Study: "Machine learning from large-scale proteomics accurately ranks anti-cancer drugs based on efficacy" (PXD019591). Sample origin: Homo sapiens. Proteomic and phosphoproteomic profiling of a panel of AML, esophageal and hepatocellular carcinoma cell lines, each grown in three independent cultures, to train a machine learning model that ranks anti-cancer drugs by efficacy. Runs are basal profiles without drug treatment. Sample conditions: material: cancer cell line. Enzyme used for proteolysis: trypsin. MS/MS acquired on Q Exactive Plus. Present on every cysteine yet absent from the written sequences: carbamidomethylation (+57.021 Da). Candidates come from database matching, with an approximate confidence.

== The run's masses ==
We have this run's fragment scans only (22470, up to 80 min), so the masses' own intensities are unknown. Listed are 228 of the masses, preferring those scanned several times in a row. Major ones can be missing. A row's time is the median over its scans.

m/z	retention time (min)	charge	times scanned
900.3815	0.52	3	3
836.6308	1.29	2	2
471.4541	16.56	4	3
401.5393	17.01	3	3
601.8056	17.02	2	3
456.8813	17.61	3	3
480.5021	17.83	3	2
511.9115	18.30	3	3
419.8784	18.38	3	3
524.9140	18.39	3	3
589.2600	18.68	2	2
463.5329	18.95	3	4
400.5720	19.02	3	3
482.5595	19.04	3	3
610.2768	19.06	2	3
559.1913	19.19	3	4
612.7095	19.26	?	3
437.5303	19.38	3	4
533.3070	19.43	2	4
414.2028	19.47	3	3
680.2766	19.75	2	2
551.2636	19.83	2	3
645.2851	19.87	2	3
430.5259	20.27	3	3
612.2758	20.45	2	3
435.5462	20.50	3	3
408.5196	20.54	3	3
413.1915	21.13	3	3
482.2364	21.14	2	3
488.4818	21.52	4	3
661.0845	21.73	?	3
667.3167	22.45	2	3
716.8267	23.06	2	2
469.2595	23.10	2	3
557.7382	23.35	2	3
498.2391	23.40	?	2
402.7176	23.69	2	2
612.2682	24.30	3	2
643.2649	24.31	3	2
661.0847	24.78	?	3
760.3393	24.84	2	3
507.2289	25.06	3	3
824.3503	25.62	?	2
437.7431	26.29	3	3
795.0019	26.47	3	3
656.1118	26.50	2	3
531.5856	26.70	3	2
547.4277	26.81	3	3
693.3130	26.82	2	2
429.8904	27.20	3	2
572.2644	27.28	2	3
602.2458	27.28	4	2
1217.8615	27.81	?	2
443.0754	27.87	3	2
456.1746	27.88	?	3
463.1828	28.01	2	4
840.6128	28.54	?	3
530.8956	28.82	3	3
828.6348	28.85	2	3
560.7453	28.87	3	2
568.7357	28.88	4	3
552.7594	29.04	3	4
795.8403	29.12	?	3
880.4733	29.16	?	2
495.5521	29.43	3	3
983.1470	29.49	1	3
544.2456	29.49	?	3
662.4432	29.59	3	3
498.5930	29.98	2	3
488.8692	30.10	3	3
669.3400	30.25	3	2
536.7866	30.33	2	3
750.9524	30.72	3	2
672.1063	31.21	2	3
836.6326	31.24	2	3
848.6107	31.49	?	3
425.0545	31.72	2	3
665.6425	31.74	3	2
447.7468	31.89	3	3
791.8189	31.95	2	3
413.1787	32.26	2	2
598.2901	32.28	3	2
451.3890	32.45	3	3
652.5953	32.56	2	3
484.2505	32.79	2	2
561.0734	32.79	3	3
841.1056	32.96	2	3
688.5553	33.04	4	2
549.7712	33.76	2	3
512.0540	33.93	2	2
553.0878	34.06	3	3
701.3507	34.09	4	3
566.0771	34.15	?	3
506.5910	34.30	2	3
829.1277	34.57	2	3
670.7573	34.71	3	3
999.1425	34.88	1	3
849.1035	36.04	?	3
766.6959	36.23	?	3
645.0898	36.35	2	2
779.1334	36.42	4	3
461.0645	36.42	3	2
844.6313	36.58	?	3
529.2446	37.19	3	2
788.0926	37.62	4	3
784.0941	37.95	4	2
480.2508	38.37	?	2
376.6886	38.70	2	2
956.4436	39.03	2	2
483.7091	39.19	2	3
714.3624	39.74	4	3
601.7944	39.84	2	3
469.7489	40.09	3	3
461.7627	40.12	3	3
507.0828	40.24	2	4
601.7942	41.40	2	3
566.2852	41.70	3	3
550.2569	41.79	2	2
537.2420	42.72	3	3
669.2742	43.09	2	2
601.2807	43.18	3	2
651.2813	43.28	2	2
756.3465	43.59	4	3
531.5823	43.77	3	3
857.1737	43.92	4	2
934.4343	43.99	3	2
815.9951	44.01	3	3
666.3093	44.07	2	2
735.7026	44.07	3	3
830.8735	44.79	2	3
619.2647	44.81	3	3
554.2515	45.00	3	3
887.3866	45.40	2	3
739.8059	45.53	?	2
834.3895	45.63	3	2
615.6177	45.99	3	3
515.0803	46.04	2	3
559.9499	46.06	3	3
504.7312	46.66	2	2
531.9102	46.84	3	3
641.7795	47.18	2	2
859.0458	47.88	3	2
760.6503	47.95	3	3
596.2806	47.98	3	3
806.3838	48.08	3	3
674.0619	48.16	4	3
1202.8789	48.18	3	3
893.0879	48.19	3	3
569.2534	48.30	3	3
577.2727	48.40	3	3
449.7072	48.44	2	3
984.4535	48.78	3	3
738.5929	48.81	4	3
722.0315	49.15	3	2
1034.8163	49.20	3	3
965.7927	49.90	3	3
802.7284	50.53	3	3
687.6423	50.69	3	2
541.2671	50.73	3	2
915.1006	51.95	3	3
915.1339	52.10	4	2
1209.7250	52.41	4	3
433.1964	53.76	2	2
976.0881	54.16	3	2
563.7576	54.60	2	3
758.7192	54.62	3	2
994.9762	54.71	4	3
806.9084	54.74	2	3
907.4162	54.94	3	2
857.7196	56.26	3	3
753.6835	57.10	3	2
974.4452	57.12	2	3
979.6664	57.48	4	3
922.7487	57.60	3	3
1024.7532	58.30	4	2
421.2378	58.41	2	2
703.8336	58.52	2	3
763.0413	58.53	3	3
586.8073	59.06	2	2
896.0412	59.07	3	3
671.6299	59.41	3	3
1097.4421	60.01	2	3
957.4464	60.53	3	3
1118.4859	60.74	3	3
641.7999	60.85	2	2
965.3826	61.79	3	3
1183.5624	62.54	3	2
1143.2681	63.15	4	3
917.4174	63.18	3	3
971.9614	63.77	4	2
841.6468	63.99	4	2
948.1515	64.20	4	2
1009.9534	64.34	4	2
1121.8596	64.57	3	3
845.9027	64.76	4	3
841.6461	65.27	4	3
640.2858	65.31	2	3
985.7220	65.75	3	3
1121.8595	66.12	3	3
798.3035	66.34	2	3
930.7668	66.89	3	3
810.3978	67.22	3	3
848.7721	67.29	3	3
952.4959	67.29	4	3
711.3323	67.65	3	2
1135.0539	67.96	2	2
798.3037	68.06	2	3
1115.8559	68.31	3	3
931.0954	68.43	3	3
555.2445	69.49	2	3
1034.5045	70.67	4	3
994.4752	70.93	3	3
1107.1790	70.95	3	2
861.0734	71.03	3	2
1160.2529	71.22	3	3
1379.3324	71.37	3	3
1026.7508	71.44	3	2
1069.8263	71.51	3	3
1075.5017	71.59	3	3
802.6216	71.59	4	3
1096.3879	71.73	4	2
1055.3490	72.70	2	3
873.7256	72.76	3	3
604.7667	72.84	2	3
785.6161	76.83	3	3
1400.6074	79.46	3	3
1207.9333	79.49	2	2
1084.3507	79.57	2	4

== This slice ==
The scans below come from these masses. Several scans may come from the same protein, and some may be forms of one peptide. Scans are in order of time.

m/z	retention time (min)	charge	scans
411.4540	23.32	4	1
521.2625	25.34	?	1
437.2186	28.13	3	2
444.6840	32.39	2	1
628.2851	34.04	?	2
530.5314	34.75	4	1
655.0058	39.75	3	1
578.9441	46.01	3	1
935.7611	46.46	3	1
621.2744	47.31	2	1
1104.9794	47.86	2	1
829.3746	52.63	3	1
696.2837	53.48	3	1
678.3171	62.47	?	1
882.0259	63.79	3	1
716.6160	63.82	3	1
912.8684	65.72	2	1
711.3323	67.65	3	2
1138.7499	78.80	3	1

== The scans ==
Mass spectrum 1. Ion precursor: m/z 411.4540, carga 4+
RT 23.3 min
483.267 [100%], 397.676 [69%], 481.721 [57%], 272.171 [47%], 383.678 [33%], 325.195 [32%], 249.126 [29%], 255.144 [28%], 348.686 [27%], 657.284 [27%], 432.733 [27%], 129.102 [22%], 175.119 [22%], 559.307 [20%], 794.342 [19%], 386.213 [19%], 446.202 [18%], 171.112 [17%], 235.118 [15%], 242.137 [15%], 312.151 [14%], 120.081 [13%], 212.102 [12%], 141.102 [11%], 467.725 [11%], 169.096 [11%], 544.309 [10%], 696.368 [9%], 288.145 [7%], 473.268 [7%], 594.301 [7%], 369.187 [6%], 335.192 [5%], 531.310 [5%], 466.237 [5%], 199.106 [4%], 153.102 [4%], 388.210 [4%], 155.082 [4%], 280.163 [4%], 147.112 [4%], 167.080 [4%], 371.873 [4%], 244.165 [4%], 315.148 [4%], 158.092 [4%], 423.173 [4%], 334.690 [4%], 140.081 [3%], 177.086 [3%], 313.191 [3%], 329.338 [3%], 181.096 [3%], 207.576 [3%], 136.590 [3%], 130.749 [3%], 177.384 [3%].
Putative peptide: RVS(ph)PHHPAPTPNPR (prob. 99%)
Annotation:
483.267 [100%] "y4", 397.676 [69%] "b6²⁺", 481.721 [57%] "b8²⁺", 272.171 [47%] "y2", 383.678 [33%] "n/a", 325.195 [32%] "b3-H3PO4", 249.126 [29%] "n/a", 255.144 [28%] "y2-NH3", 348.686 [27%] "b6-H3PO4²⁺", 657.284 [27%] "b5", 432.733 [27%] "b8-H3PO4²⁺", 129.102 [22%] "n/a", 175.119 [22%] "y1", 559.307 [20%] "b5-H3PO4", 794.342 [19%] "b6", 386.213 [19%] "y3", 446.202 [18%] "b7²⁺", 171.112 [17%] "int PT-CO", 235.118 [15%] "int PH", 242.137 [15%] "y4²⁺", 312.151 [14%] "n/a", 120.081 [13%] "b2-NH3²⁺", 212.102 [12%] "int PN", 141.102 [11%] "int PA-CO", 467.725 [11%] "n/a", 169.096 [11%] "int PA", 544.309 [10%] "n/a", 696.368 [9%] "b6-H3PO4", 288.145 [7%] "n/a", 473.268 [7%] "n/a", 594.301 [7%] "n/a", 369.187 [6%] "y3-NH3", 335.192 [5%] "n/a", 531.310 [5%] "n/a", 466.237 [5%] "y4-NH3", 199.106 [4%] "int PT", 153.102 [4%] "n/a", 388.210 [4%] "n/a", 155.082 [4%] "n/a", 280.163 [4%] "n/a", 147.112 [4%] "n/a", 167.080 [4%] "n/a", 371.873 [4%] "n/a", 244.165 [4%] "n/a", 315.148 [4%] "n/a", 158.092 [4%] "y1-NH3", 423.173 [4%] "b3", 334.690 [4%] "n/a", 140.081 [3%] "n/a", 177.086 [3%] "n/a", 313.191 [3%] "n/a", 329.338 [3%] "n/a", 181.096 [3%] "int PT-H2O", 207.576 [3%] "n/a", 136.590 [3%] "y2²⁺", 130.749 [3%] "n/a", 177.384 [3%] "n/a".

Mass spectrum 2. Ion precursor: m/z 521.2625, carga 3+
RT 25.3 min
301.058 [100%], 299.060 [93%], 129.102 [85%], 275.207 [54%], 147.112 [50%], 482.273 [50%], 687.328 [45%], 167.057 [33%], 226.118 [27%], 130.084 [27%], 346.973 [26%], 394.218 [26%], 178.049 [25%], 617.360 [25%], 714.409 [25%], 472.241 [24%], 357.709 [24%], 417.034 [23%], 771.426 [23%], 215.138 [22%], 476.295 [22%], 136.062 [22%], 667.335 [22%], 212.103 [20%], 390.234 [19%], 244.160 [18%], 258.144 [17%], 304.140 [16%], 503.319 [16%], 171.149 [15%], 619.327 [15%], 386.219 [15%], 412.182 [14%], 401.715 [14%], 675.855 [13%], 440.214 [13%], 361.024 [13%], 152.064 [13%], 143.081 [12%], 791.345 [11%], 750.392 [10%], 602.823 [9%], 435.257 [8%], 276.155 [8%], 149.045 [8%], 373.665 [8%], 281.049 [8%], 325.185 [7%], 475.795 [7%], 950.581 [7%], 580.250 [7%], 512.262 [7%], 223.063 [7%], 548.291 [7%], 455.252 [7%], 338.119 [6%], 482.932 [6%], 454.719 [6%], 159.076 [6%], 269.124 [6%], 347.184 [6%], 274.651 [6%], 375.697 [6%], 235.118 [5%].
Putative peptide: LERT(ph)PNGPNIDKK (prob. 99%)
Annotation:
301.058 [100%] "n/a", 299.060 [93%] "n/a", 129.102 [85%] "y1-H2O", 275.207 [54%] "y2", 147.112 [50%] "y1", 482.273 [50%] "b4-H3PO4", 687.328 [45%] "n/a", 167.057 [33%] "n/a", 226.118 [27%] "n/a", 130.084 [27%] "y1-NH3", 346.973 [26%] "n/a", 394.218 [26%] "n/a", 178.049 [25%] "n/a", 617.360 [25%] "y5", 714.409 [25%] "y6", 472.241 [24%] "n/a", 357.709 [24%] "y6²⁺", 417.034 [23%] "n/a", 771.426 [23%] "y7", 215.138 [22%] "a2", 476.295 [22%] "n/a", 136.062 [22%] "n/a", 667.335 [22%] "n/a", 212.103 [20%] "n/a", 390.234 [19%] "y3", 244.160 [18%] "n/a", 258.144 [17%] "n/a", 304.140 [16%] "n/a", 503.319 [16%] "y4", 171.149 [15%] "n/a", 619.327 [15%] "n/a", 386.219 [15%] "y7²⁺", 412.182 [14%] "n/a", 401.715 [14%] "n/a", 675.855 [13%] "y12-H3PO4²⁺", 440.214 [13%] "int PNID", 361.024 [13%] "n/a", 152.064 [13%] "n/a", 143.081 [12%] "n/a", 791.345 [11%] "b6", 750.392 [10%] "b7-H3PO4", 602.823 [9%] "n/a", 435.257 [8%] "n/a", 276.155 [8%] "n/a", 149.045 [8%] "n/a", 373.665 [8%] "n/a", 281.049 [8%] "n/a", 325.185 [7%] "int PNI", 475.795 [7%] "n/a", 950.581 [7%] "n/a", 580.250 [7%] "b4", 512.262 [7%] "n/a", 223.063 [7%] "n/a", 548.291 [7%] "n/a", 455.252 [7%] "n/a", 338.119 [6%] "n/a", 482.932 [6%] "n/a", 454.719 [6%] "n/a", 159.076 [6%] "n/a", 269.124 [6%] "int PNG", 347.184 [6%] "b6-H3PO4²⁺", 274.651 [6%] "n/a", 375.697 [6%] "b7-H3PO4²⁺", 235.118 [5%] "n/a".

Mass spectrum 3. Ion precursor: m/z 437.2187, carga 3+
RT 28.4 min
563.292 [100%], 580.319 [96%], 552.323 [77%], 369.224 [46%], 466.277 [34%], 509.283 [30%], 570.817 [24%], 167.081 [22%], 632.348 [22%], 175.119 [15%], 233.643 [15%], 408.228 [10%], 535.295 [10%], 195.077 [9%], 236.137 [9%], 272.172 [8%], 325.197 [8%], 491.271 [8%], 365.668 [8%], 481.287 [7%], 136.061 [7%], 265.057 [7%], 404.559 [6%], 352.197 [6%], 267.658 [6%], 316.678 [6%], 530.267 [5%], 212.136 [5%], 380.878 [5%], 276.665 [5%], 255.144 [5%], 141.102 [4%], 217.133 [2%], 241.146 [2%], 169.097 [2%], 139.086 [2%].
Putative peptide: APRPSAPS(ph)PPPR (prob. 99%)
Annotation:
563.292 [100%] "b6-NH3", 580.319 [96%] "b6", 552.323 [77%] "a6", 369.224 [46%] "y3", 466.277 [34%] "y4", 509.283 [30%] "b5", 570.817 [24%] "y11-H3PO4²⁺", 167.081 [22%] "n/a", 632.348 [22%] "y6-H3PO4", 175.119 [15%] "y1", 233.643 [15%] "y4²⁺", 408.228 [10%] "n/a", 535.295 [10%] "y5-H3PO4", 195.077 [9%] "n/a", 236.137 [9%] "n/a", 272.172 [8%] "y2", 325.197 [8%] "b3", 491.271 [8%] "b5-H2O", 365.668 [8%] "y6²⁺", 481.287 [7%] "a5", 136.061 [7%] "n/a", 265.057 [7%] "int PS(ph)", 404.559 [6%] "precursor-H3PO4³⁺", 352.197 [6%] "y3-NH3", 267.658 [6%] "n/a", 316.678 [6%] "y6-H3PO4²⁺", 530.267 [5%] "n/a", 212.136 [5%] "n/a", 380.878 [5%] "n/a", 276.665 [5%] "n/a", 255.144 [5%] "b5²⁺", 141.102 [4%] "a2", 217.133 [2%] "n/a", 241.146 [2%] "n/a", 169.097 [2%] "b2", 139.086 [2%] "n/a".

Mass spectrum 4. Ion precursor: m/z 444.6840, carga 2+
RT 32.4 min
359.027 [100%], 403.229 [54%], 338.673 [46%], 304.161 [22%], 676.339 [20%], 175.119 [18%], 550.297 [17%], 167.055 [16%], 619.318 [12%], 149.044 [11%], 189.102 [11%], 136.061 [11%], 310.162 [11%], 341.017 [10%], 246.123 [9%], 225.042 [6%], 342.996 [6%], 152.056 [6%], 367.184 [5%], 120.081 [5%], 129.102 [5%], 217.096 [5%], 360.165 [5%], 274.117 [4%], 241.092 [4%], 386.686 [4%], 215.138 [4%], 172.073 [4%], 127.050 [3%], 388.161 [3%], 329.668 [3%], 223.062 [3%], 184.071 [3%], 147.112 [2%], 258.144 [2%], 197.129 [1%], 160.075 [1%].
Putative peptide: GGGS(ph)FVER (prob. 99%)
Annotation:
359.027 [100%] "n/a", 403.229 [54%] "y3", 338.673 [46%] "y6-H3PO4²⁺", 304.161 [22%] "y2", 676.339 [20%] "y6-H3PO4", 175.119 [18%] "y1", 550.297 [17%] "y4", 167.055 [16%] "n/a", 619.318 [12%] "y5-H3PO4", 149.044 [11%] "n/a", 189.102 [11%] "n/a", 136.061 [11%] "n/a", 310.162 [11%] "y5-H3PO4²⁺", 341.017 [10%] "n/a", 246.123 [9%] "n/a", 225.042 [6%] "n/a", 342.996 [6%] "n/a", 152.056 [6%] "n/a", 367.184 [5%] "y7-H3PO4²⁺", 120.081 [5%] "imm F", 129.102 [5%] "n/a", 217.096 [5%] "n/a", 360.165 [5%] "n/a", 274.117 [4%] "n/a", 241.092 [4%] "b4-H3PO4", 386.686 [4%] "n/a", 215.138 [4%] "n/a", 172.073 [4%] "b3", 127.050 [3%] "n/a", 388.161 [3%] "b5-H3PO4", 329.668 [3%] "n/a", 223.062 [3%] "n/a", 184.071 [3%] "n/a", 147.112 [2%] "n/a", 258.144 [2%] "n/a", 197.129 [1%] "n/a", 160.075 [1%] "n/a".

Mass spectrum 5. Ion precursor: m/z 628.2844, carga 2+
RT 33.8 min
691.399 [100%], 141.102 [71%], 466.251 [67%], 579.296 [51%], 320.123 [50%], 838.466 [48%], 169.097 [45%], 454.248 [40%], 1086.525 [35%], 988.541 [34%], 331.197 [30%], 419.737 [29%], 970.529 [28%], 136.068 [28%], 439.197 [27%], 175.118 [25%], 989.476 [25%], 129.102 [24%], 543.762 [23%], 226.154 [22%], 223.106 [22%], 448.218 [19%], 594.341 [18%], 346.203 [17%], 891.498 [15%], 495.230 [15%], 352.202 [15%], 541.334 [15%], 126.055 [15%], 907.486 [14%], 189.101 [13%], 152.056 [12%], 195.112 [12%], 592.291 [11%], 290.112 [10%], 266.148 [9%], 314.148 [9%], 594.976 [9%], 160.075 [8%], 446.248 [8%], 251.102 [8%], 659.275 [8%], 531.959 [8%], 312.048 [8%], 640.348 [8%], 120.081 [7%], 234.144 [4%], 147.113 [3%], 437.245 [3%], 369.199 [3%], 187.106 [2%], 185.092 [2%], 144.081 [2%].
Putative peptide: SYS(ph)FPKPGHR (prob. 99%)
Annotation:
691.399 [100%] "y6", 141.102 [71%] "n/a", 466.251 [67%] "y4", 579.296 [51%] "precursor-H3PO4²⁺", 320.123 [50%] "b3-H3PO4", 838.466 [48%] "y7", 169.097 [45%] "n/a", 454.248 [40%] "y8-H3PO4²⁺", 1086.525 [35%] "n/a", 988.541 [34%] "n/a", 331.197 [30%] "n/a", 419.737 [29%] "y7²⁺", 970.529 [28%] "n/a", 136.068 [28%] "n/a", 439.197 [27%] "n/a", 175.118 [25%] "y1", 989.476 [25%] "n/a", 129.102 [24%] "n/a", 543.762 [23%] "n/a", 226.154 [22%] "int PK", 223.106 [22%] "a2", 448.218 [19%] "n/a", 594.341 [18%] "y5", 346.203 [17%] "y6²⁺", 891.498 [15%] "n/a", 495.230 [15%] "n/a", 352.202 [15%] "n/a", 541.334 [15%] "n/a", 126.055 [15%] "n/a", 907.486 [14%] "y8-H3PO4", 189.101 [13%] "n/a", 152.056 [12%] "n/a", 195.112 [12%] "n/a", 592.291 [11%] "n/a", 290.112 [10%] "n/a", 266.148 [9%] "n/a", 314.148 [9%] "n/a", 594.976 [9%] "n/a", 160.075 [8%] "n/a", 446.248 [8%] "n/a", 251.102 [8%] "b2", 659.275 [8%] "n/a", 531.959 [8%] "n/a", 312.048 [8%] "n/a", 640.348 [8%] "n/a", 120.081 [7%] "imm F", 234.144 [4%] "n/a", 147.113 [3%] "n/a", 437.245 [3%] "n/a", 369.199 [3%] "y3", 187.106 [2%] "n/a", 185.092 [2%] "n/a", 144.081 [2%] "n/a".

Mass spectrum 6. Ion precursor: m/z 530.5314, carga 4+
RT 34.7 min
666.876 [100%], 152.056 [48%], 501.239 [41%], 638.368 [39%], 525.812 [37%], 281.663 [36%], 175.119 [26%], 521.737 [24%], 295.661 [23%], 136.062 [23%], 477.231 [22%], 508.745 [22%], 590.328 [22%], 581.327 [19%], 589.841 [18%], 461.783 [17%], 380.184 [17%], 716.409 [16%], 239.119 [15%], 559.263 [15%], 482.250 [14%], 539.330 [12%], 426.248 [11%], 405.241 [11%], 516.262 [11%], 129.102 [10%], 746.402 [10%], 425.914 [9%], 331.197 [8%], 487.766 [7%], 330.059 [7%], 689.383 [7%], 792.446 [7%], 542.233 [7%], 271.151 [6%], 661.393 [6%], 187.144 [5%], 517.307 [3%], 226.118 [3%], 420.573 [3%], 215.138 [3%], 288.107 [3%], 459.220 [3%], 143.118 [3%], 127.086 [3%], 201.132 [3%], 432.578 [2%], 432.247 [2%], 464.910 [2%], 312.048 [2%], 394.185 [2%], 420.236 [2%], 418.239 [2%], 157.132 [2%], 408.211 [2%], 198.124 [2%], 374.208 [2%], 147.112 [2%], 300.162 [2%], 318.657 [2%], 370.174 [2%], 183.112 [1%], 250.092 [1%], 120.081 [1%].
Putative peptide: NRHS(ph)LVGPQQLGGRPAPVR (prob. 99%)
Annotation:
666.876 [100%] "y13²⁺", 152.056 [48%] "n/a", 501.239 [41%] "n/a", 638.368 [39%] "y12²⁺", 525.812 [37%] "y10²⁺", 281.663 [36%] "n/a", 175.119 [26%] "y1", 521.737 [24%] "n/a", 295.661 [23%] "b5-H3PO4²⁺", 136.062 [23%] "n/a", 477.231 [22%] "b4-H3PO4", 508.745 [22%] "n/a", 590.328 [22%] "n/a", 581.327 [19%] "y11-NH3²⁺", 589.841 [18%] "y11²⁺", 461.783 [17%] "y9²⁺", 380.184 [17%] "n/a", 716.409 [16%] "y14²⁺", 239.119 [15%] "b4-H3PO4²⁺", 559.263 [15%] "n/a", 482.250 [14%] "n/a", 539.330 [12%] "y5", 426.248 [11%] "y12³⁺ 13C", 405.241 [11%] "y8²⁺", 516.262 [11%] "n/a", 129.102 [10%] "n/a", 746.402 [10%] "b7-H3PO4", 425.914 [9%] "y12³⁺", 331.197 [8%] "n/a", 487.766 [7%] "n/a", 330.059 [7%] "n/a", 689.383 [7%] "b6-H3PO4", 792.446 [7%] "y8-NH3", 542.233 [7%] "n/a", 271.151 [6%] "b2", 661.393 [6%] "n/a", 187.144 [5%] "n/a", 517.307 [3%] "n/a", 226.118 [3%] "int PQ", 420.573 [3%] "n/a", 215.138 [3%] "n/a", 288.107 [3%] "b4²⁺", 459.220 [3%] "n/a", 143.118 [3%] "n/a", 127.086 [3%] "n/a", 201.132 [3%] "n/a", 432.578 [2%] "n/a", 432.247 [2%] "n/a", 464.910 [2%] "n/a", 312.048 [2%] "n/a", 394.185 [2%] "b6²⁺", 420.236 [2%] "n/a", 418.239 [2%] "n/a", 157.132 [2%] "n/a", 408.211 [2%] "b3", 198.124 [2%] "int PQ-CO", 374.208 [2%] "n/a", 147.112 [2%] "n/a", 300.162 [2%] "n/a", 318.657 [2%] "n/a", 370.174 [2%] "n/a", 183.112 [1%] "n/a", 250.092 [1%] "n/a", 120.081 [1%] "n/a".

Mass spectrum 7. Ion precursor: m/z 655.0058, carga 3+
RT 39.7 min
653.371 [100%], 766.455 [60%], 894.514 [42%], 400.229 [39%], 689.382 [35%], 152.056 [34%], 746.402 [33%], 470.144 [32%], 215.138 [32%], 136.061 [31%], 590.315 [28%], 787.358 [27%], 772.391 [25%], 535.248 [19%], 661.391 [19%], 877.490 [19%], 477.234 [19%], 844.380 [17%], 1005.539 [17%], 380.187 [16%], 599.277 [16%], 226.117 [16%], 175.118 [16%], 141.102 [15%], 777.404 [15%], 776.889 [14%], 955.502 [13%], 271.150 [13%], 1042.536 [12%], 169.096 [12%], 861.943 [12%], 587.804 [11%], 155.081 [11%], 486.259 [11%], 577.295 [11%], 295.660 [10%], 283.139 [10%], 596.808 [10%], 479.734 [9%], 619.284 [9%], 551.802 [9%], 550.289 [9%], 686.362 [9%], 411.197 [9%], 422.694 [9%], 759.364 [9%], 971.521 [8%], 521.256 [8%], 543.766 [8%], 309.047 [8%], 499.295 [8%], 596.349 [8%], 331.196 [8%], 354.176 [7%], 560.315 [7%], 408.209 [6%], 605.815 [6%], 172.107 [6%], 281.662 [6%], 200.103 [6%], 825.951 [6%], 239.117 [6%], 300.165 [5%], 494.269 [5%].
Relative to scan 6, the neutral mass is about 156.10 Da lighter. Recurring here: scan 6's b2 and b3. Shifted by that mass, divided by the ion's charge: scan 6's y12²⁺ to 560.315 (y11²⁺ here).
Putative peptide: NRHS(ph)LVGPQQLGGRPAPV (prob. 99%)
Annotation:
653.371 [100%] "y7", 766.455 [60%] "y8", 894.514 [42%] "y9", 400.229 [39%] "n/a", 689.382 [35%] "b6-H3PO4", 152.056 [34%] "n/a", 746.402 [33%] "b7-H3PO4", 470.144 [32%] "n/a", 215.138 [32%] "y2", 136.061 [31%] "n/a", 590.315 [28%] "b5-H3PO4", 787.358 [27%] "b6", 772.391 [25%] "n/a", 535.248 [19%] "b9²⁺", 661.391 [19%] "n/a", 877.490 [19%] "y9-NH3", 477.234 [19%] "b4-H3PO4", 844.380 [17%] "b7", 1005.539 [17%] "y10-NH3", 380.187 [16%] "n/a", 599.277 [16%] "b10²⁺", 226.117 [16%] "int PQ", 175.118 [16%] "n/a", 141.102 [15%] "int PA-CO", 777.404 [15%] "n/a", 776.889 [14%] "n/a", 955.502 [13%] "n/a", 271.150 [13%] "b2", 1042.536 [12%] "n/a", 169.096 [12%] "int PA", 861.943 [12%] "n/a", 587.804 [11%] "n/a", 155.081 [11%] "int GP", 486.259 [11%] "b9-H3PO4²⁺", 577.295 [11%] "n/a", 295.660 [10%] "b5-H3PO4²⁺", 283.139 [10%] "int GPQ", 596.808 [10%] "n/a", 479.734 [9%] "n/a", 619.284 [9%] "n/a", 551.802 [9%] "y11-NH3²⁺", 550.289 [9%] "b10-H3PO4²⁺", 686.362 [9%] "n/a", 411.197 [9%] "int GPQQ", 422.694 [9%] "b7²⁺", 759.364 [9%] "a6", 971.521 [8%] "b9-H3PO4", 521.256 [8%] "n/a", 543.766 [8%] "n/a", 309.047 [8%] "n/a", 499.295 [8%] "n/a", 596.349 [8%] "y6", 331.196 [8%] "n/a", 354.176 [7%] "int PQQ", 560.315 [7%] "y11²⁺", 408.209 [6%] "b3", 605.815 [6%] "n/a", 172.107 [6%] "n/a", 281.662 [6%] "n/a", 200.103 [6%] "n/a", 825.951 [6%] "b16-H3PO4²⁺", 239.117 [6%] "b4-H3PO4²⁺", 300.165 [5%] "n/a", 494.269 [5%] "n/a".

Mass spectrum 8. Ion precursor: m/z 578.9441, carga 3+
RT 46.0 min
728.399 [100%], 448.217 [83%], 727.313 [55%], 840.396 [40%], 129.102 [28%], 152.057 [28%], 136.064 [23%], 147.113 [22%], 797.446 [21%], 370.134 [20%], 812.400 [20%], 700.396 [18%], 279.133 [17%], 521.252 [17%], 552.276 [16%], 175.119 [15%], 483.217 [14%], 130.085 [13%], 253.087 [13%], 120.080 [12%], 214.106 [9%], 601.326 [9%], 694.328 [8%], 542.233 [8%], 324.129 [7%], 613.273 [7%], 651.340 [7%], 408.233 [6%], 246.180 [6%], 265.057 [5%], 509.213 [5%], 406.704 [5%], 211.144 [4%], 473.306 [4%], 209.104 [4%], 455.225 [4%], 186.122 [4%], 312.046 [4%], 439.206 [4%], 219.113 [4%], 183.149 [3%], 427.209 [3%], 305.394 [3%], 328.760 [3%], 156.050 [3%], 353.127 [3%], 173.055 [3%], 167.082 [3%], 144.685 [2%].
Putative peptide: AFAHDAGGLPS(ph)GTGGLVK (prob. 75%); alternatively AFAHDAGGLPSGT(ph)GGLVK (prob. 25%)
Localization is not certain.
Annotation, assuming the first:
728.399 [100%] "n/a", 448.217 [83%] "y9²⁺", 727.313 [55%] "b8", 840.396 [40%] "b9", 129.102 [28%] "y1-H2O", 152.057 [28%] "n/a", 136.064 [23%] "n/a", 147.113 [22%] "y1", 797.446 [21%] "y9-H3PO4", 370.134 [20%] "n/a", 812.400 [20%] "a9", 700.396 [18%] "y8-H3PO4", 279.133 [17%] "n/a", 521.252 [17%] "n/a", 552.276 [16%] "n/a", 175.119 [15%] "n/a", 483.217 [14%] "n/a", 130.085 [13%] "y1-NH3", 253.087 [13%] "n/a", 120.080 [12%] "imm F", 214.106 [9%] "b4²⁺", 601.326 [9%] "n/a", 694.328 [8%] "n/a", 542.233 [8%] "b5", 324.129 [7%] "int AHD", 613.273 [7%] "b6", 651.340 [7%] "n/a", 408.233 [6%] "n/a", 246.180 [6%] "y2", 265.057 [5%] "int PS(ph)", 509.213 [5%] "n/a", 406.704 [5%] "n/a", 211.144 [4%] "int LP", 473.306 [4%] "y5", 209.104 [4%] "int AH", 455.225 [4%] "n/a", 186.122 [4%] "n/a", 312.046 [4%] "n/a", 439.206 [4%] "y9-H2O²⁺", 219.113 [4%] "b2", 183.149 [3%] "int LP-CO", 427.209 [3%] "b4", 305.394 [3%] "n/a", 328.760 [3%] "n/a", 156.050 [3%] "n/a", 353.127 [3%] "n/a", 173.055 [3%] "n/a", 167.082 [3%] "n/a", 144.685 [2%] "n/a".

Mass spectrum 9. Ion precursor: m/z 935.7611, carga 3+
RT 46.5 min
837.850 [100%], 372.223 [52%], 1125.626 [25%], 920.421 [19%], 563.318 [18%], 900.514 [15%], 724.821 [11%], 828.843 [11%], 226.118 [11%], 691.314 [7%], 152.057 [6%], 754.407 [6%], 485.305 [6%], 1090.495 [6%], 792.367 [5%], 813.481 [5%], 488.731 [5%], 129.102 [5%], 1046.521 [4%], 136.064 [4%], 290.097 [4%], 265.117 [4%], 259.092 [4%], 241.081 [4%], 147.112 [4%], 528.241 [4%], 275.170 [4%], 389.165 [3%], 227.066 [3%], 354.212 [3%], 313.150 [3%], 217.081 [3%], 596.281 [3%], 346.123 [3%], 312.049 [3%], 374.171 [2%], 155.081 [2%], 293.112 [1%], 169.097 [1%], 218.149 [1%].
Putative peptide: YRDQQTQTS(ph)FSEEPQSSQLLPGAK (prob. 45%); alternatively YRDQQTQTSFS(ph)EEPQSSQLLPGAK (prob. 35%); alternatively YRDQQTQT(ph)SFSEEPQSSQLLPGAK (prob. 20%)
Localization is not certain.
Annotation, assuming the first:
837.850 [100%] "n/a", 372.223 [52%] "y4", 1125.626 [25%] "y11", 920.421 [19%] "b7", 563.318 [18%] "y11²⁺", 900.514 [15%] "y9", 724.821 [11%] "n/a", 828.843 [11%] "n/a", 226.118 [11%] "int PQ", 691.314 [7%] "b5", 152.057 [6%] "n/a", 754.407 [6%] "n/a", 485.305 [6%] "y5", 1090.495 [6%] "b9-H3PO4", 792.367 [5%] "b6", 813.481 [5%] "y8", 488.731 [5%] "n/a", 129.102 [5%] "y1-H2O", 1046.521 [4%] "n/a", 136.064 [4%] "n/a", 290.097 [4%] "n/a", 265.117 [4%] "n/a", 259.092 [4%] "int EE", 241.081 [4%] "int EE-H2O", 147.112 [4%] "y1", 528.241 [4%] "int PQSSQ", 275.170 [4%] "y3", 389.165 [3%] "n/a", 227.066 [3%] "n/a", 354.212 [3%] "y4-H2O", 313.150 [3%] "int PQS", 217.081 [3%] "int SE", 596.281 [3%] "n/a", 346.123 [3%] "int SEE", 312.049 [3%] "n/a", 374.171 [2%] "n/a", 155.081 [2%] "int PG", 293.112 [1%] "n/a", 169.097 [1%] "n/a", 218.149 [1%] "y2".

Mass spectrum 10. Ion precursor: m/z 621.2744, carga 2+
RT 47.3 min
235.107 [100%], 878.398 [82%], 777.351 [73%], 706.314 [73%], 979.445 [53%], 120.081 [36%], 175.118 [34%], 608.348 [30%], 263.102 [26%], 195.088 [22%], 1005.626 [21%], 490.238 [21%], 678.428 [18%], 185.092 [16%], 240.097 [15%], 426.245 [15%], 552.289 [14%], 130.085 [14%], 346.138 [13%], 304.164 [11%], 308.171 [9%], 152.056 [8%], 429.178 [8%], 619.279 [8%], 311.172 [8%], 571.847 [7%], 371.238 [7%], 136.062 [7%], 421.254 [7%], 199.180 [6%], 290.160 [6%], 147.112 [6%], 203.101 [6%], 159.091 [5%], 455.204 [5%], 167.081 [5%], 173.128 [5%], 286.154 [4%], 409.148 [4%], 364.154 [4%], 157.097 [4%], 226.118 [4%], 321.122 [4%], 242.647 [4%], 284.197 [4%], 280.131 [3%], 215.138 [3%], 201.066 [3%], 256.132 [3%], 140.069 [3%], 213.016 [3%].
Putative peptide: DFTTASEWER (prob. 99%)
Annotation:
235.107 [100%] "a2", 878.398 [82%] "y7", 777.351 [73%] "y6", 706.314 [73%] "y5", 979.445 [53%] "y8", 120.081 [36%] "imm F", 175.118 [34%] "y1", 608.348 [30%] "n/a", 263.102 [26%] "b2", 195.088 [22%] "n/a", 1005.626 [21%] "n/a", 490.238 [21%] "y3", 678.428 [18%] "n/a", 185.092 [16%] "int TT-H2O", 240.097 [15%] "n/a", 426.245 [15%] "n/a", 552.289 [14%] "n/a", 130.085 [14%] "n/a", 346.138 [13%] "b3-H2O", 304.164 [11%] "y2", 308.171 [9%] "n/a", 152.056 [8%] "n/a", 429.178 [8%] "n/a", 619.279 [8%] "y4", 311.172 [8%] "n/a", 571.847 [7%] "n/a", 371.238 [7%] "n/a", 136.062 [7%] "n/a", 421.254 [7%] "n/a", 199.180 [6%] "n/a", 290.160 [6%] "n/a", 147.112 [6%] "n/a", 203.101 [6%] "int TT", 159.091 [5%] "imm W", 455.204 [5%] "n/a", 167.081 [5%] "n/a", 173.128 [5%] "n/a", 286.154 [4%] "y2-H2O", 409.148 [4%] "n/a", 364.154 [4%] "b3", 157.097 [4%] "n/a", 226.118 [4%] "n/a", 321.122 [4%] "n/a", 242.647 [4%] "n/a", 284.197 [4%] "n/a", 280.131 [3%] "n/a", 215.138 [3%] "n/a", 201.066 [3%] "n/a", 256.132 [3%] "n/a", 140.069 [3%] "n/a", 213.016 [3%] "n/a".

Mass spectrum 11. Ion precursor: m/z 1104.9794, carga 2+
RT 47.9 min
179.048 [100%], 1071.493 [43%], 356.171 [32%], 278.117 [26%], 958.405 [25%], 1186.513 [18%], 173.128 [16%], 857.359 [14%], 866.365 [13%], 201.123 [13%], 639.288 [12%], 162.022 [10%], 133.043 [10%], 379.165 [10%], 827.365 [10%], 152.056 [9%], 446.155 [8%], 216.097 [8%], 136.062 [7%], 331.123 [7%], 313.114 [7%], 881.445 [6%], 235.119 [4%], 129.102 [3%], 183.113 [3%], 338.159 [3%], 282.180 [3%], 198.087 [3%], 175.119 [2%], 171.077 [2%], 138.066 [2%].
Putative peptide: FAHPADSTMIDTNDNTVTVC (prob. 99%)
Annotation:
179.048 [100%] "y1", 1071.493 [43%] "b10", 356.171 [32%] "b3", 278.117 [26%] "y2", 958.405 [25%] "b9", 1186.513 [18%] "b11", 173.128 [16%] "int TV-CO", 857.359 [14%] "b16-H2O²⁺", 866.365 [13%] "b16²⁺", 201.123 [13%] "int TV", 639.288 [12%] "b6", 162.022 [10%] "n/a", 133.043 [10%] "imm C(cam)", 379.165 [10%] "y3", 827.365 [10%] "b8", 152.056 [9%] "n/a", 446.155 [8%] "int DTND", 216.097 [8%] "int TN", 136.062 [7%] "n/a", 331.123 [7%] "int DTN", 313.114 [7%] "int DTN-H2O", 881.445 [6%] "n/a", 235.119 [4%] "int HP", 129.102 [3%] "n/a", 183.113 [3%] "int TV-H2O", 338.159 [3%] "b3-H2O", 282.180 [3%] "n/a", 198.087 [3%] "int TN-H2O", 175.119 [2%] "n/a", 171.077 [2%] "n/a", 138.066 [2%] "n/a".

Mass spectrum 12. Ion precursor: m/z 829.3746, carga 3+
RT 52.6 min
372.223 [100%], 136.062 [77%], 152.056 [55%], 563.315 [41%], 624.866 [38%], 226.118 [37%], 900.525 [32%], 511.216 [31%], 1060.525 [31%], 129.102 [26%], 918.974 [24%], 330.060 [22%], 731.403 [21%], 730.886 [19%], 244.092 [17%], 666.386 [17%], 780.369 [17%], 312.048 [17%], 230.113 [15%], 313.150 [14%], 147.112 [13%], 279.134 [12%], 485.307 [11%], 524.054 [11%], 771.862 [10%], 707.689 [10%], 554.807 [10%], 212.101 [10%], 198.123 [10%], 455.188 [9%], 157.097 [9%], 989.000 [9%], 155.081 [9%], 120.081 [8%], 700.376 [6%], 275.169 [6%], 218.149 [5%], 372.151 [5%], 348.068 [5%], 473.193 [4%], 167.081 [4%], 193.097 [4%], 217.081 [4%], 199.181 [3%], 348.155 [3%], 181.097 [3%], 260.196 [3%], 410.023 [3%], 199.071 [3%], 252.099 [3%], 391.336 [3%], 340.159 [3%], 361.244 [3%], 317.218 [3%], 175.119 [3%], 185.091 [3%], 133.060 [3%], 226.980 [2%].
Putative peptide: DQQTQTS(ph)FSEEPQSSQLLPGAK (prob. 35%); alternatively DQQTQTSFS(ph)EEPQSSQLLPGAK (prob. 25%); alternatively DQQTQT(ph)SFSEEPQSSQLLPGAK (prob. 25%)
Localization is not certain.
Annotation, assuming the first:
372.223 [100%] "y4", 136.062 [77%] "n/a", 152.056 [55%] "n/a", 563.315 [41%] "y11²⁺", 624.866 [38%] "n/a", 226.118 [37%] "int PGA", 900.525 [32%] "n/a", 511.216 [31%] "n/a", 1060.525 [31%] "n/a", 129.102 [26%] "y1-H2O", 918.974 [24%] "n/a", 330.060 [22%] "n/a", 731.403 [21%] "n/a", 730.886 [19%] "n/a", 244.092 [17%] "b2", 666.386 [17%] "n/a", 780.369 [17%] "n/a", 312.048 [17%] "n/a", 230.113 [15%] "n/a", 313.150 [14%] "int PQS", 147.112 [13%] "y1", 279.134 [12%] "n/a", 485.307 [11%] "y5", 524.054 [11%] "n/a", 771.862 [10%] "n/a", 707.689 [10%] "n/a", 554.807 [10%] "y11-NH3²⁺", 212.101 [10%] "n/a", 198.123 [10%] "n/a", 455.188 [9%] "b4-H2O", 157.097 [9%] "n/a", 989.000 [9%] "n/a", 155.081 [9%] "n/a", 120.081 [8%] "imm F", 700.376 [6%] "n/a", 275.169 [6%] "y3", 218.149 [5%] "y2", 372.151 [5%] "b3", 348.068 [5%] "n/a", 473.193 [4%] "b4", 167.081 [4%] "n/a", 193.097 [4%] "n/a", 217.081 [4%] "n/a", 199.181 [3%] "n/a", 348.155 [3%] "n/a", 181.097 [3%] "n/a", 260.196 [3%] "n/a", 410.023 [3%] "n/a", 199.071 [3%] "n/a", 252.099 [3%] "n/a", 391.336 [3%] "n/a", 340.159 [3%] "n/a", 361.244 [3%] "n/a", 317.218 [3%] "n/a", 175.119 [3%] "n/a", 185.091 [3%] "n/a", 133.060 [3%] "n/a", 226.980 [2%] "n/a".

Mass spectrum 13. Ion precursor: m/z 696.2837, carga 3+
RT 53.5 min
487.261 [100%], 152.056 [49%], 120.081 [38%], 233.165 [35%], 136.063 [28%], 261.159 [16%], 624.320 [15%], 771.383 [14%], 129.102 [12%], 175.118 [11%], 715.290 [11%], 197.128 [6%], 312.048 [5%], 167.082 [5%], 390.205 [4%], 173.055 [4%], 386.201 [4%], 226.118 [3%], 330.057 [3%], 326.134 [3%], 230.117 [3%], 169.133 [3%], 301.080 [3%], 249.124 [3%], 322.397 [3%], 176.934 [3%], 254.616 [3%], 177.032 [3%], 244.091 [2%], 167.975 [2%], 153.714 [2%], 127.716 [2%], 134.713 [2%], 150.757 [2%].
Putative peptide: LFEGLS(ph)DDEDDFHPNTR (prob. 90%)
Annotation:
487.261 [100%] "y4", 152.056 [49%] "n/a", 120.081 [38%] "imm F", 233.165 [35%] "a2", 136.063 [28%] "n/a", 261.159 [16%] "b2", 624.320 [15%] "y5", 771.383 [14%] "y6", 129.102 [12%] "n/a", 175.118 [11%] "y1", 715.290 [11%] "y12-H3PO4²⁺", 197.128 [6%] "n/a", 312.048 [5%] "n/a", 167.082 [5%] "n/a", 390.205 [4%] "b3", 173.055 [4%] "n/a", 386.201 [4%] "y6²⁺", 226.118 [3%] "n/a", 330.057 [3%] "n/a", 326.134 [3%] "n/a", 230.117 [3%] "n/a", 169.133 [3%] "n/a", 301.080 [3%] "n/a", 249.124 [3%] "n/a", 322.397 [3%] "n/a", 176.934 [3%] "n/a", 254.616 [3%] "n/a", 177.032 [3%] "n/a", 244.091 [2%] "n/a", 167.975 [2%] "n/a", 153.714 [2%] "n/a", 127.716 [2%] "n/a", 134.713 [2%] "n/a", 150.757 [2%] "n/a".

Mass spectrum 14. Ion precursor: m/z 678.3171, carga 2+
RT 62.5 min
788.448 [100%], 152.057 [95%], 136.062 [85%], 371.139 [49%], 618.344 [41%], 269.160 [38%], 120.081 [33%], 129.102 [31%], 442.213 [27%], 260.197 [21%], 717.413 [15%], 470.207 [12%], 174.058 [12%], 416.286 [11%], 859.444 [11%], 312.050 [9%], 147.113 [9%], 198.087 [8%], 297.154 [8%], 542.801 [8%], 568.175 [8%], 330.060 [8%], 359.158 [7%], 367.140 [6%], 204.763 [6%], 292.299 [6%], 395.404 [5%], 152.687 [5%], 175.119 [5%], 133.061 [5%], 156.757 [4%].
Putative peptide: (ac)-MAS(ph)GVAVSDGVIK (prob. 99%)
Annotation:
788.448 [100%] "y8", 152.057 [95%] "n/a", 136.062 [85%] "n/a", 371.139 [49%] "b4-H3PO4", 618.344 [41%] "y6", 269.160 [38%] "n/a", 120.081 [33%] "n/a", 129.102 [31%] "y1-H2O", 442.213 [27%] "n/a", 260.197 [21%] "y2", 717.413 [15%] "y7", 470.207 [12%] "b5-H3PO4", 174.058 [12%] "b1", 416.286 [11%] "y4", 859.444 [11%] "n/a", 312.050 [9%] "n/a", 147.113 [9%] "y1", 198.087 [8%] "n/a", 297.154 [8%] "n/a", 542.801 [8%] "y12-H3PO4²⁺", 568.175 [8%] "n/a", 330.060 [8%] "n/a", 359.158 [7%] "int VSDG", 367.140 [6%] "n/a", 204.763 [6%] "n/a", 292.299 [6%] "n/a", 395.404 [5%] "n/a", 152.687 [5%] "n/a", 175.119 [5%] "n/a", 133.061 [5%] "n/a", 156.757 [4%] "n/a".

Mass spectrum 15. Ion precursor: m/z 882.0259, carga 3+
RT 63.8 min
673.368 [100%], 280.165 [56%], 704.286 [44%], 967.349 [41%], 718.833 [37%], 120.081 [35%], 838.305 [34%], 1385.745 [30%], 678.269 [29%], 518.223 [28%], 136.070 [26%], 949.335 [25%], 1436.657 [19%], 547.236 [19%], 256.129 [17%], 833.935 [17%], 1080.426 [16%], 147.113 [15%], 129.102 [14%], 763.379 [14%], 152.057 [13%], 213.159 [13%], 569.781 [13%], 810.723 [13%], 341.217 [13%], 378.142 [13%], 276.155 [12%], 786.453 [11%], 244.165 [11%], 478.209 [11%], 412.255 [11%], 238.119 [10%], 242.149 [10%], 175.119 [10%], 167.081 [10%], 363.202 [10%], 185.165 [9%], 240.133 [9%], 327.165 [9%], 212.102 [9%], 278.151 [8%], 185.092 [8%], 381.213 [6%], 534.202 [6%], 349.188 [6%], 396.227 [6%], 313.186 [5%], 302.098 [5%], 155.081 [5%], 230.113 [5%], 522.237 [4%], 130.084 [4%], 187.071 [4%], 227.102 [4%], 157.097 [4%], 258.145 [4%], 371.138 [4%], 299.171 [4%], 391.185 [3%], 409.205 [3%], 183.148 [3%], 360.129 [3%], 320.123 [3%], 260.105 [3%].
Putative peptide: VLQAMGYPTGFDADIECMS(ph)SDEK (prob. 90%); alternatively VLQAMGYPTGFDADIECMSS(ph)DEK (prob. 5%)
Localization is not certain.
Annotation, assuming the first:
673.368 [100%] "n/a", 280.165 [56%] "n/a", 704.286 [44%] "n/a", 967.349 [41%] "y8-H3PO4", 718.833 [37%] "n/a", 120.081 [35%] "imm F", 838.305 [34%] "y7-H3PO4", 1385.745 [30%] "n/a", 678.269 [29%] "y6-H3PO4", 518.223 [28%] "int PTGFD", 136.070 [26%] "n/a", 949.335 [25%] "n/a", 1436.657 [19%] "n/a", 547.236 [19%] "y5-H3PO4", 256.129 [17%] "int PTG", 833.935 [17%] "n/a", 1080.426 [16%] "y9-H3PO4", 147.113 [15%] "y1", 129.102 [14%] "y1-H2O", 763.379 [14%] "b7", 152.057 [13%] "n/a", 213.159 [13%] "b2", 569.781 [13%] "n/a", 810.723 [13%] "n/a", 341.217 [13%] "b3", 378.142 [13%] "n/a", 276.155 [12%] "y2", 786.453 [11%] "n/a", 244.165 [11%] "n/a", 478.209 [11%] "y4", 412.255 [11%] "b4", 238.119 [10%] "int PTG-H2O", 242.149 [10%] "n/a", 175.119 [10%] "n/a", 167.081 [10%] "n/a", 363.202 [10%] "n/a", 185.165 [9%] "a2", 240.133 [9%] "n/a", 327.165 [9%] "n/a", 212.102 [9%] "n/a", 278.151 [8%] "n/a", 185.092 [8%] "n/a", 381.213 [6%] "n/a", 534.202 [6%] "int IECM", 349.188 [6%] "n/a", 396.227 [6%] "n/a", 313.186 [5%] "int LQA", 302.098 [5%] "int DAD", 155.081 [5%] "n/a", 230.113 [5%] "n/a", 522.237 [4%] "n/a", 130.084 [4%] "y1-NH3", 187.071 [4%] "n/a", 227.102 [4%] "n/a", 157.097 [4%] "n/a", 258.145 [4%] "y2-H2O", 371.138 [4%] "n/a", 299.171 [4%] "n/a", 391.185 [3%] "y3", 409.205 [3%] "n/a", 183.148 [3%] "n/a", 360.129 [3%] "n/a", 320.123 [3%] "int GFD", 260.105 [3%] "int AMG".

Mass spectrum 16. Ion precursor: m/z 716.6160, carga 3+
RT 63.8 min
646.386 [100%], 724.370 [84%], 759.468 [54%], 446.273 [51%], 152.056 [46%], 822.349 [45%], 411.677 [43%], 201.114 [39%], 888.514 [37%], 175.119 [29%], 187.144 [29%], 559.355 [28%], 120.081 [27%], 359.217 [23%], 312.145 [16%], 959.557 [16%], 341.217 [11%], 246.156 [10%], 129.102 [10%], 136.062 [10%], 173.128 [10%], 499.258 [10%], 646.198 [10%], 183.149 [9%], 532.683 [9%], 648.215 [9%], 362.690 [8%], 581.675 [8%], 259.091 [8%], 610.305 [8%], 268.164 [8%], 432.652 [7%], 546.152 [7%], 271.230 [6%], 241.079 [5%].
Putative peptide: S(ph)RSGS(ph)ES(ph)EEAELSLSLAR (prob. 25%); alternatively S(ph)RS(ph)GSES(ph)EEAELSLSLAR (prob. 20%); alternatively SRS(ph)GS(ph)ES(ph)EEAELSLSLAR (prob. 20%); alternatively S(ph)RS(ph)GS(ph)ESEEAELSLSLAR (prob. 20%)
Localization is not certain.
Annotation, assuming the first:
646.386 [100%] "y6", 724.370 [84%] "n/a", 759.468 [54%] "y7", 446.273 [51%] "y4", 152.056 [46%] "n/a", 822.349 [45%] "n/a", 411.677 [43%] "n/a", 201.114 [39%] "n/a", 888.514 [37%] "y8", 175.119 [29%] "y1", 187.144 [29%] "n/a", 559.355 [28%] "y5", 120.081 [27%] "n/a", 359.217 [23%] "n/a", 312.145 [16%] "n/a", 959.557 [16%] "y9", 341.217 [11%] "n/a", 246.156 [10%] "y2", 129.102 [10%] "n/a", 136.062 [10%] "n/a", 173.128 [10%] "n/a", 499.258 [10%] "n/a", 646.198 [10%] "b11-H3PO4²⁺", 183.149 [9%] "n/a", 532.683 [9%] "n/a", 648.215 [9%] "n/a", 362.690 [8%] "n/a", 581.675 [8%] "b10-H3PO4²⁺", 259.091 [8%] "int EE", 610.305 [8%] "n/a", 268.164 [8%] "n/a", 432.652 [7%] "n/a", 546.152 [7%] "b9-H3PO4²⁺", 271.230 [6%] "n/a", 241.079 [5%] "n/a".

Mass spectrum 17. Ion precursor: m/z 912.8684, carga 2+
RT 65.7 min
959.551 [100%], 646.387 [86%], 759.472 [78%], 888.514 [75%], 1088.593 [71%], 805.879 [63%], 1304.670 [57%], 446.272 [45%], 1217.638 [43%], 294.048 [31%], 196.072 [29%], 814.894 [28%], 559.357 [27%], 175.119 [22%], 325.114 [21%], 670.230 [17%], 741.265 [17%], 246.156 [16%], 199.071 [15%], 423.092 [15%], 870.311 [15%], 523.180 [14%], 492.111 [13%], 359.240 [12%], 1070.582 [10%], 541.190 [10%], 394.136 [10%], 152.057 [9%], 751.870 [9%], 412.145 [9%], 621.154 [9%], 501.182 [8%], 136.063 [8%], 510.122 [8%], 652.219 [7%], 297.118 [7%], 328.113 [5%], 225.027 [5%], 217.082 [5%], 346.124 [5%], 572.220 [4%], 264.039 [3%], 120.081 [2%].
Putative peptide: S(ph)GS(ph)ESEEAELSLSLAR (prob. 99%)
Annotation:
959.551 [100%] "y9", 646.387 [86%] "y6", 759.472 [78%] "y7", 888.514 [75%] "y8", 1088.593 [71%] "y10", 805.879 [63%] "n/a", 1304.670 [57%] "y12", 446.272 [45%] "y4", 1217.638 [43%] "y11", 294.048 [31%] "b3-H3PO4", 196.072 [29%] "n/a", 814.894 [28%] "n/a", 559.357 [27%] "y5", 175.119 [22%] "y1", 325.114 [21%] "n/a", 670.230 [17%] "n/a", 741.265 [17%] "n/a", 246.156 [16%] "y2", 199.071 [15%] "int ES-H2O", 423.092 [15%] "b4-H3PO4", 870.311 [15%] "n/a", 523.180 [14%] "n/a", 492.111 [13%] "n/a", 359.240 [12%] "y3", 1070.582 [10%] "y10-H2O", 541.190 [10%] "n/a", 394.136 [10%] "n/a", 152.057 [9%] "n/a", 751.870 [9%] "y14-H3PO4²⁺", 412.145 [9%] "n/a", 621.154 [9%] "n/a", 501.182 [8%] "n/a", 136.063 [8%] "n/a", 510.122 [8%] "b5-H3PO4", 652.219 [7%] "n/a", 297.118 [7%] "n/a", 328.113 [5%] "int ESE-H2O", 225.027 [5%] "b2", 217.082 [5%] "int ES", 346.124 [5%] "int ESE", 572.220 [4%] "n/a", 264.039 [3%] "n/a", 120.081 [2%] "n/a".

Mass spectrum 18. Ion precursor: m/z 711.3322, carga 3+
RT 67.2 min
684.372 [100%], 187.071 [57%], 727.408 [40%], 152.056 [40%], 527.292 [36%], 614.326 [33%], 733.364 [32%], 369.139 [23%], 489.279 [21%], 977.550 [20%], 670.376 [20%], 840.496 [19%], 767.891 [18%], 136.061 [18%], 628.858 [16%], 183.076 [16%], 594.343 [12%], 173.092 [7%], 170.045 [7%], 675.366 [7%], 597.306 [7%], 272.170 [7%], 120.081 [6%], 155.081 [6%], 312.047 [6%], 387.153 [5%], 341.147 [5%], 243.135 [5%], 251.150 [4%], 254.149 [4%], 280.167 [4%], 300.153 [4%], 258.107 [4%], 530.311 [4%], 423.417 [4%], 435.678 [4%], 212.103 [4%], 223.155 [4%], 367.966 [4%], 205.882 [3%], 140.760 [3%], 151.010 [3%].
Putative peptide: EAGELPT(ph)S(ph)PLHLLSPGTPR (prob. 99%)
Annotation:
684.372 [100%] "n/a", 187.071 [57%] "int GE", 727.408 [40%] "y7", 152.056 [40%] "n/a", 527.292 [36%] "y5", 614.326 [33%] "y6", 733.364 [32%] "n/a", 369.139 [23%] "b4-H2O", 489.279 [21%] "y9²⁺", 977.550 [20%] "y9", 670.376 [20%] "n/a", 840.496 [19%] "y8", 767.891 [18%] "y14-H3PO4²⁺", 136.061 [18%] "n/a", 628.858 [16%] "y12-H3PO4²⁺", 183.076 [16%] "b2-H2O", 594.343 [12%] "y11²⁺", 173.092 [7%] "a2", 170.045 [7%] "n/a", 675.366 [7%] "n/a", 597.306 [7%] "y6-NH3", 272.170 [7%] "y2", 120.081 [6%] "n/a", 155.081 [6%] "int PG", 312.047 [6%] "n/a", 387.153 [5%] "b4", 341.147 [5%] "n/a", 243.135 [5%] "int EL", 251.150 [4%] "int LH", 254.149 [4%] "n/a", 280.167 [4%] "n/a", 300.153 [4%] "int GEL", 258.107 [4%] "b3", 530.311 [4%] "n/a", 423.417 [4%] "n/a", 435.678 [4%] "n/a", 212.103 [4%] "n/a", 223.155 [4%] "int LH-CO", 367.966 [4%] "n/a", 205.882 [3%] "n/a", 140.760 [3%] "n/a", 151.010 [3%] "n/a".

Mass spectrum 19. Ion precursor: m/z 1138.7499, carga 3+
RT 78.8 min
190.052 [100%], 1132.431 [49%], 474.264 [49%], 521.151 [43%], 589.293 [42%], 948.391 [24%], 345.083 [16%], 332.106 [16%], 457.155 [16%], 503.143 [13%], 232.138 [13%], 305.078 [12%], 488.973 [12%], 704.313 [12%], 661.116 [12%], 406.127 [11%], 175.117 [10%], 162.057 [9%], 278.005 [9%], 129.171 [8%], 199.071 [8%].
Putative peptide: M(ox)DT(ph)DLYDEFGNYIGPELDS(ph)DEDDDELGR (prob. 35%); alternatively M(ox)DTDLY(ph)DEFGNYIGPELDS(ph)DEDDDELGR (prob. 30%); alternatively M(ox)DTDLYDEFGNY(ph)IGPELDS(ph)DEDDDELGR (prob. 20%)
Localization is not certain.
Annotation, assuming the first:
190.052 [100%] "n/a", 1132.431 [49%] "y10-H3PO4", 474.264 [49%] "y4", 521.151 [43%] "n/a", 589.293 [42%] "y5", 948.391 [24%] "y8", 345.083 [16%] "n/a", 332.106 [16%] "n/a", 457.155 [16%] "n/a", 503.143 [13%] "n/a", 232.138 [13%] "y2", 305.078 [12%] "n/a", 488.973 [12%] "n/a", 704.313 [12%] "y6", 661.116 [12%] "n/a", 406.127 [11%] "n/a", 175.117 [10%] "y1", 162.057 [9%] "n/a", 278.005 [9%] "n/a", 129.171 [8%] "n/a", 199.071 [8%] "b2-CH4SO".

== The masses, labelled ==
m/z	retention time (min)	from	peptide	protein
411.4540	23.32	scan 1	RVS(ph)PHHPAPTPNPR	RUNX1
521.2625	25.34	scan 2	LERT(ph)PNGPNIDKK	HSPH1
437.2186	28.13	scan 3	APRPSAPS(ph)PPPR	LYSMD2
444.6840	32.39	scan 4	GGGS(ph)FVER	SHKBP1
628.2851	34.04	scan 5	SYS(ph)FPKPGHR	SYK
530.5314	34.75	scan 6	NRHS(ph)LVGPQQLGGRPAPVR	SHKBP1
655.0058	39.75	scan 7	NRHS(ph)LVGPQQLGGRPAPV	SHKBP1
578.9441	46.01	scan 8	AFAHDAGGLPS(ph)GTGGLVK (site uncertain)	RICTOR
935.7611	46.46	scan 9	YRDQQTQTS(ph)FSEEPQSSQLLPGAK (site uncertain)	JCAD
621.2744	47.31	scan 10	DFTTASEWER	RAB3GAP1
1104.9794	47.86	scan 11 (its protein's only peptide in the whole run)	FAHPADSTMIDTNDNTVTVC	MBNL1 (rests on one peptide)
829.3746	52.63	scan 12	DQQTQTS(ph)FSEEPQSSQLLPGAK (site uncertain)	JCAD
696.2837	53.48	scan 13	LFEGLS(ph)DDEDDFHPNTR	UBL7
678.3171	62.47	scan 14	(ac)-MAS(ph)GVAVSDGVIK	CFL1
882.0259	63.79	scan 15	VLQAMGYPTGFDADIECMS(ph)SDEK (site uncertain)	STRBP
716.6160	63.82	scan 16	S(ph)RSGS(ph)ES(ph)EEAELSLSLAR (site uncertain)	LYSMD2
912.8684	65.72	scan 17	S(ph)GS(ph)ESEEAELSLSLAR	LYSMD2
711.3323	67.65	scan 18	EAGELPT(ph)S(ph)PLHLLSPGTPR	L3MBTL2
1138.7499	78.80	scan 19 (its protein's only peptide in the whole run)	M(ox)DT(ph)DLYDEFGNYIGPELDS(ph)DEDDDELGR (site uncertain)	EFTUD2 (rests on one peptide)

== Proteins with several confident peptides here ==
- Scans 3, 16 and 17: 3 peptides of LysM and putative peptidoglycan-binding domain-containing protein 2 (LYSMD2, Q8IV50). These scans cover residues 17-46 of its 215 residues.
- Scans 4, 6 and 7: 3 peptides of SH3KBP1-binding protein 1 (SHKBP1, Q8TBC3). These scans cover residues 141-159 and 659-666 of its 707 residues.
- Scans 9 and 12: 2 peptides of Junctional cadherin 5-associated protein (JCAD, Q9P266). These scans cover residues 686-709 of its 1359 residues.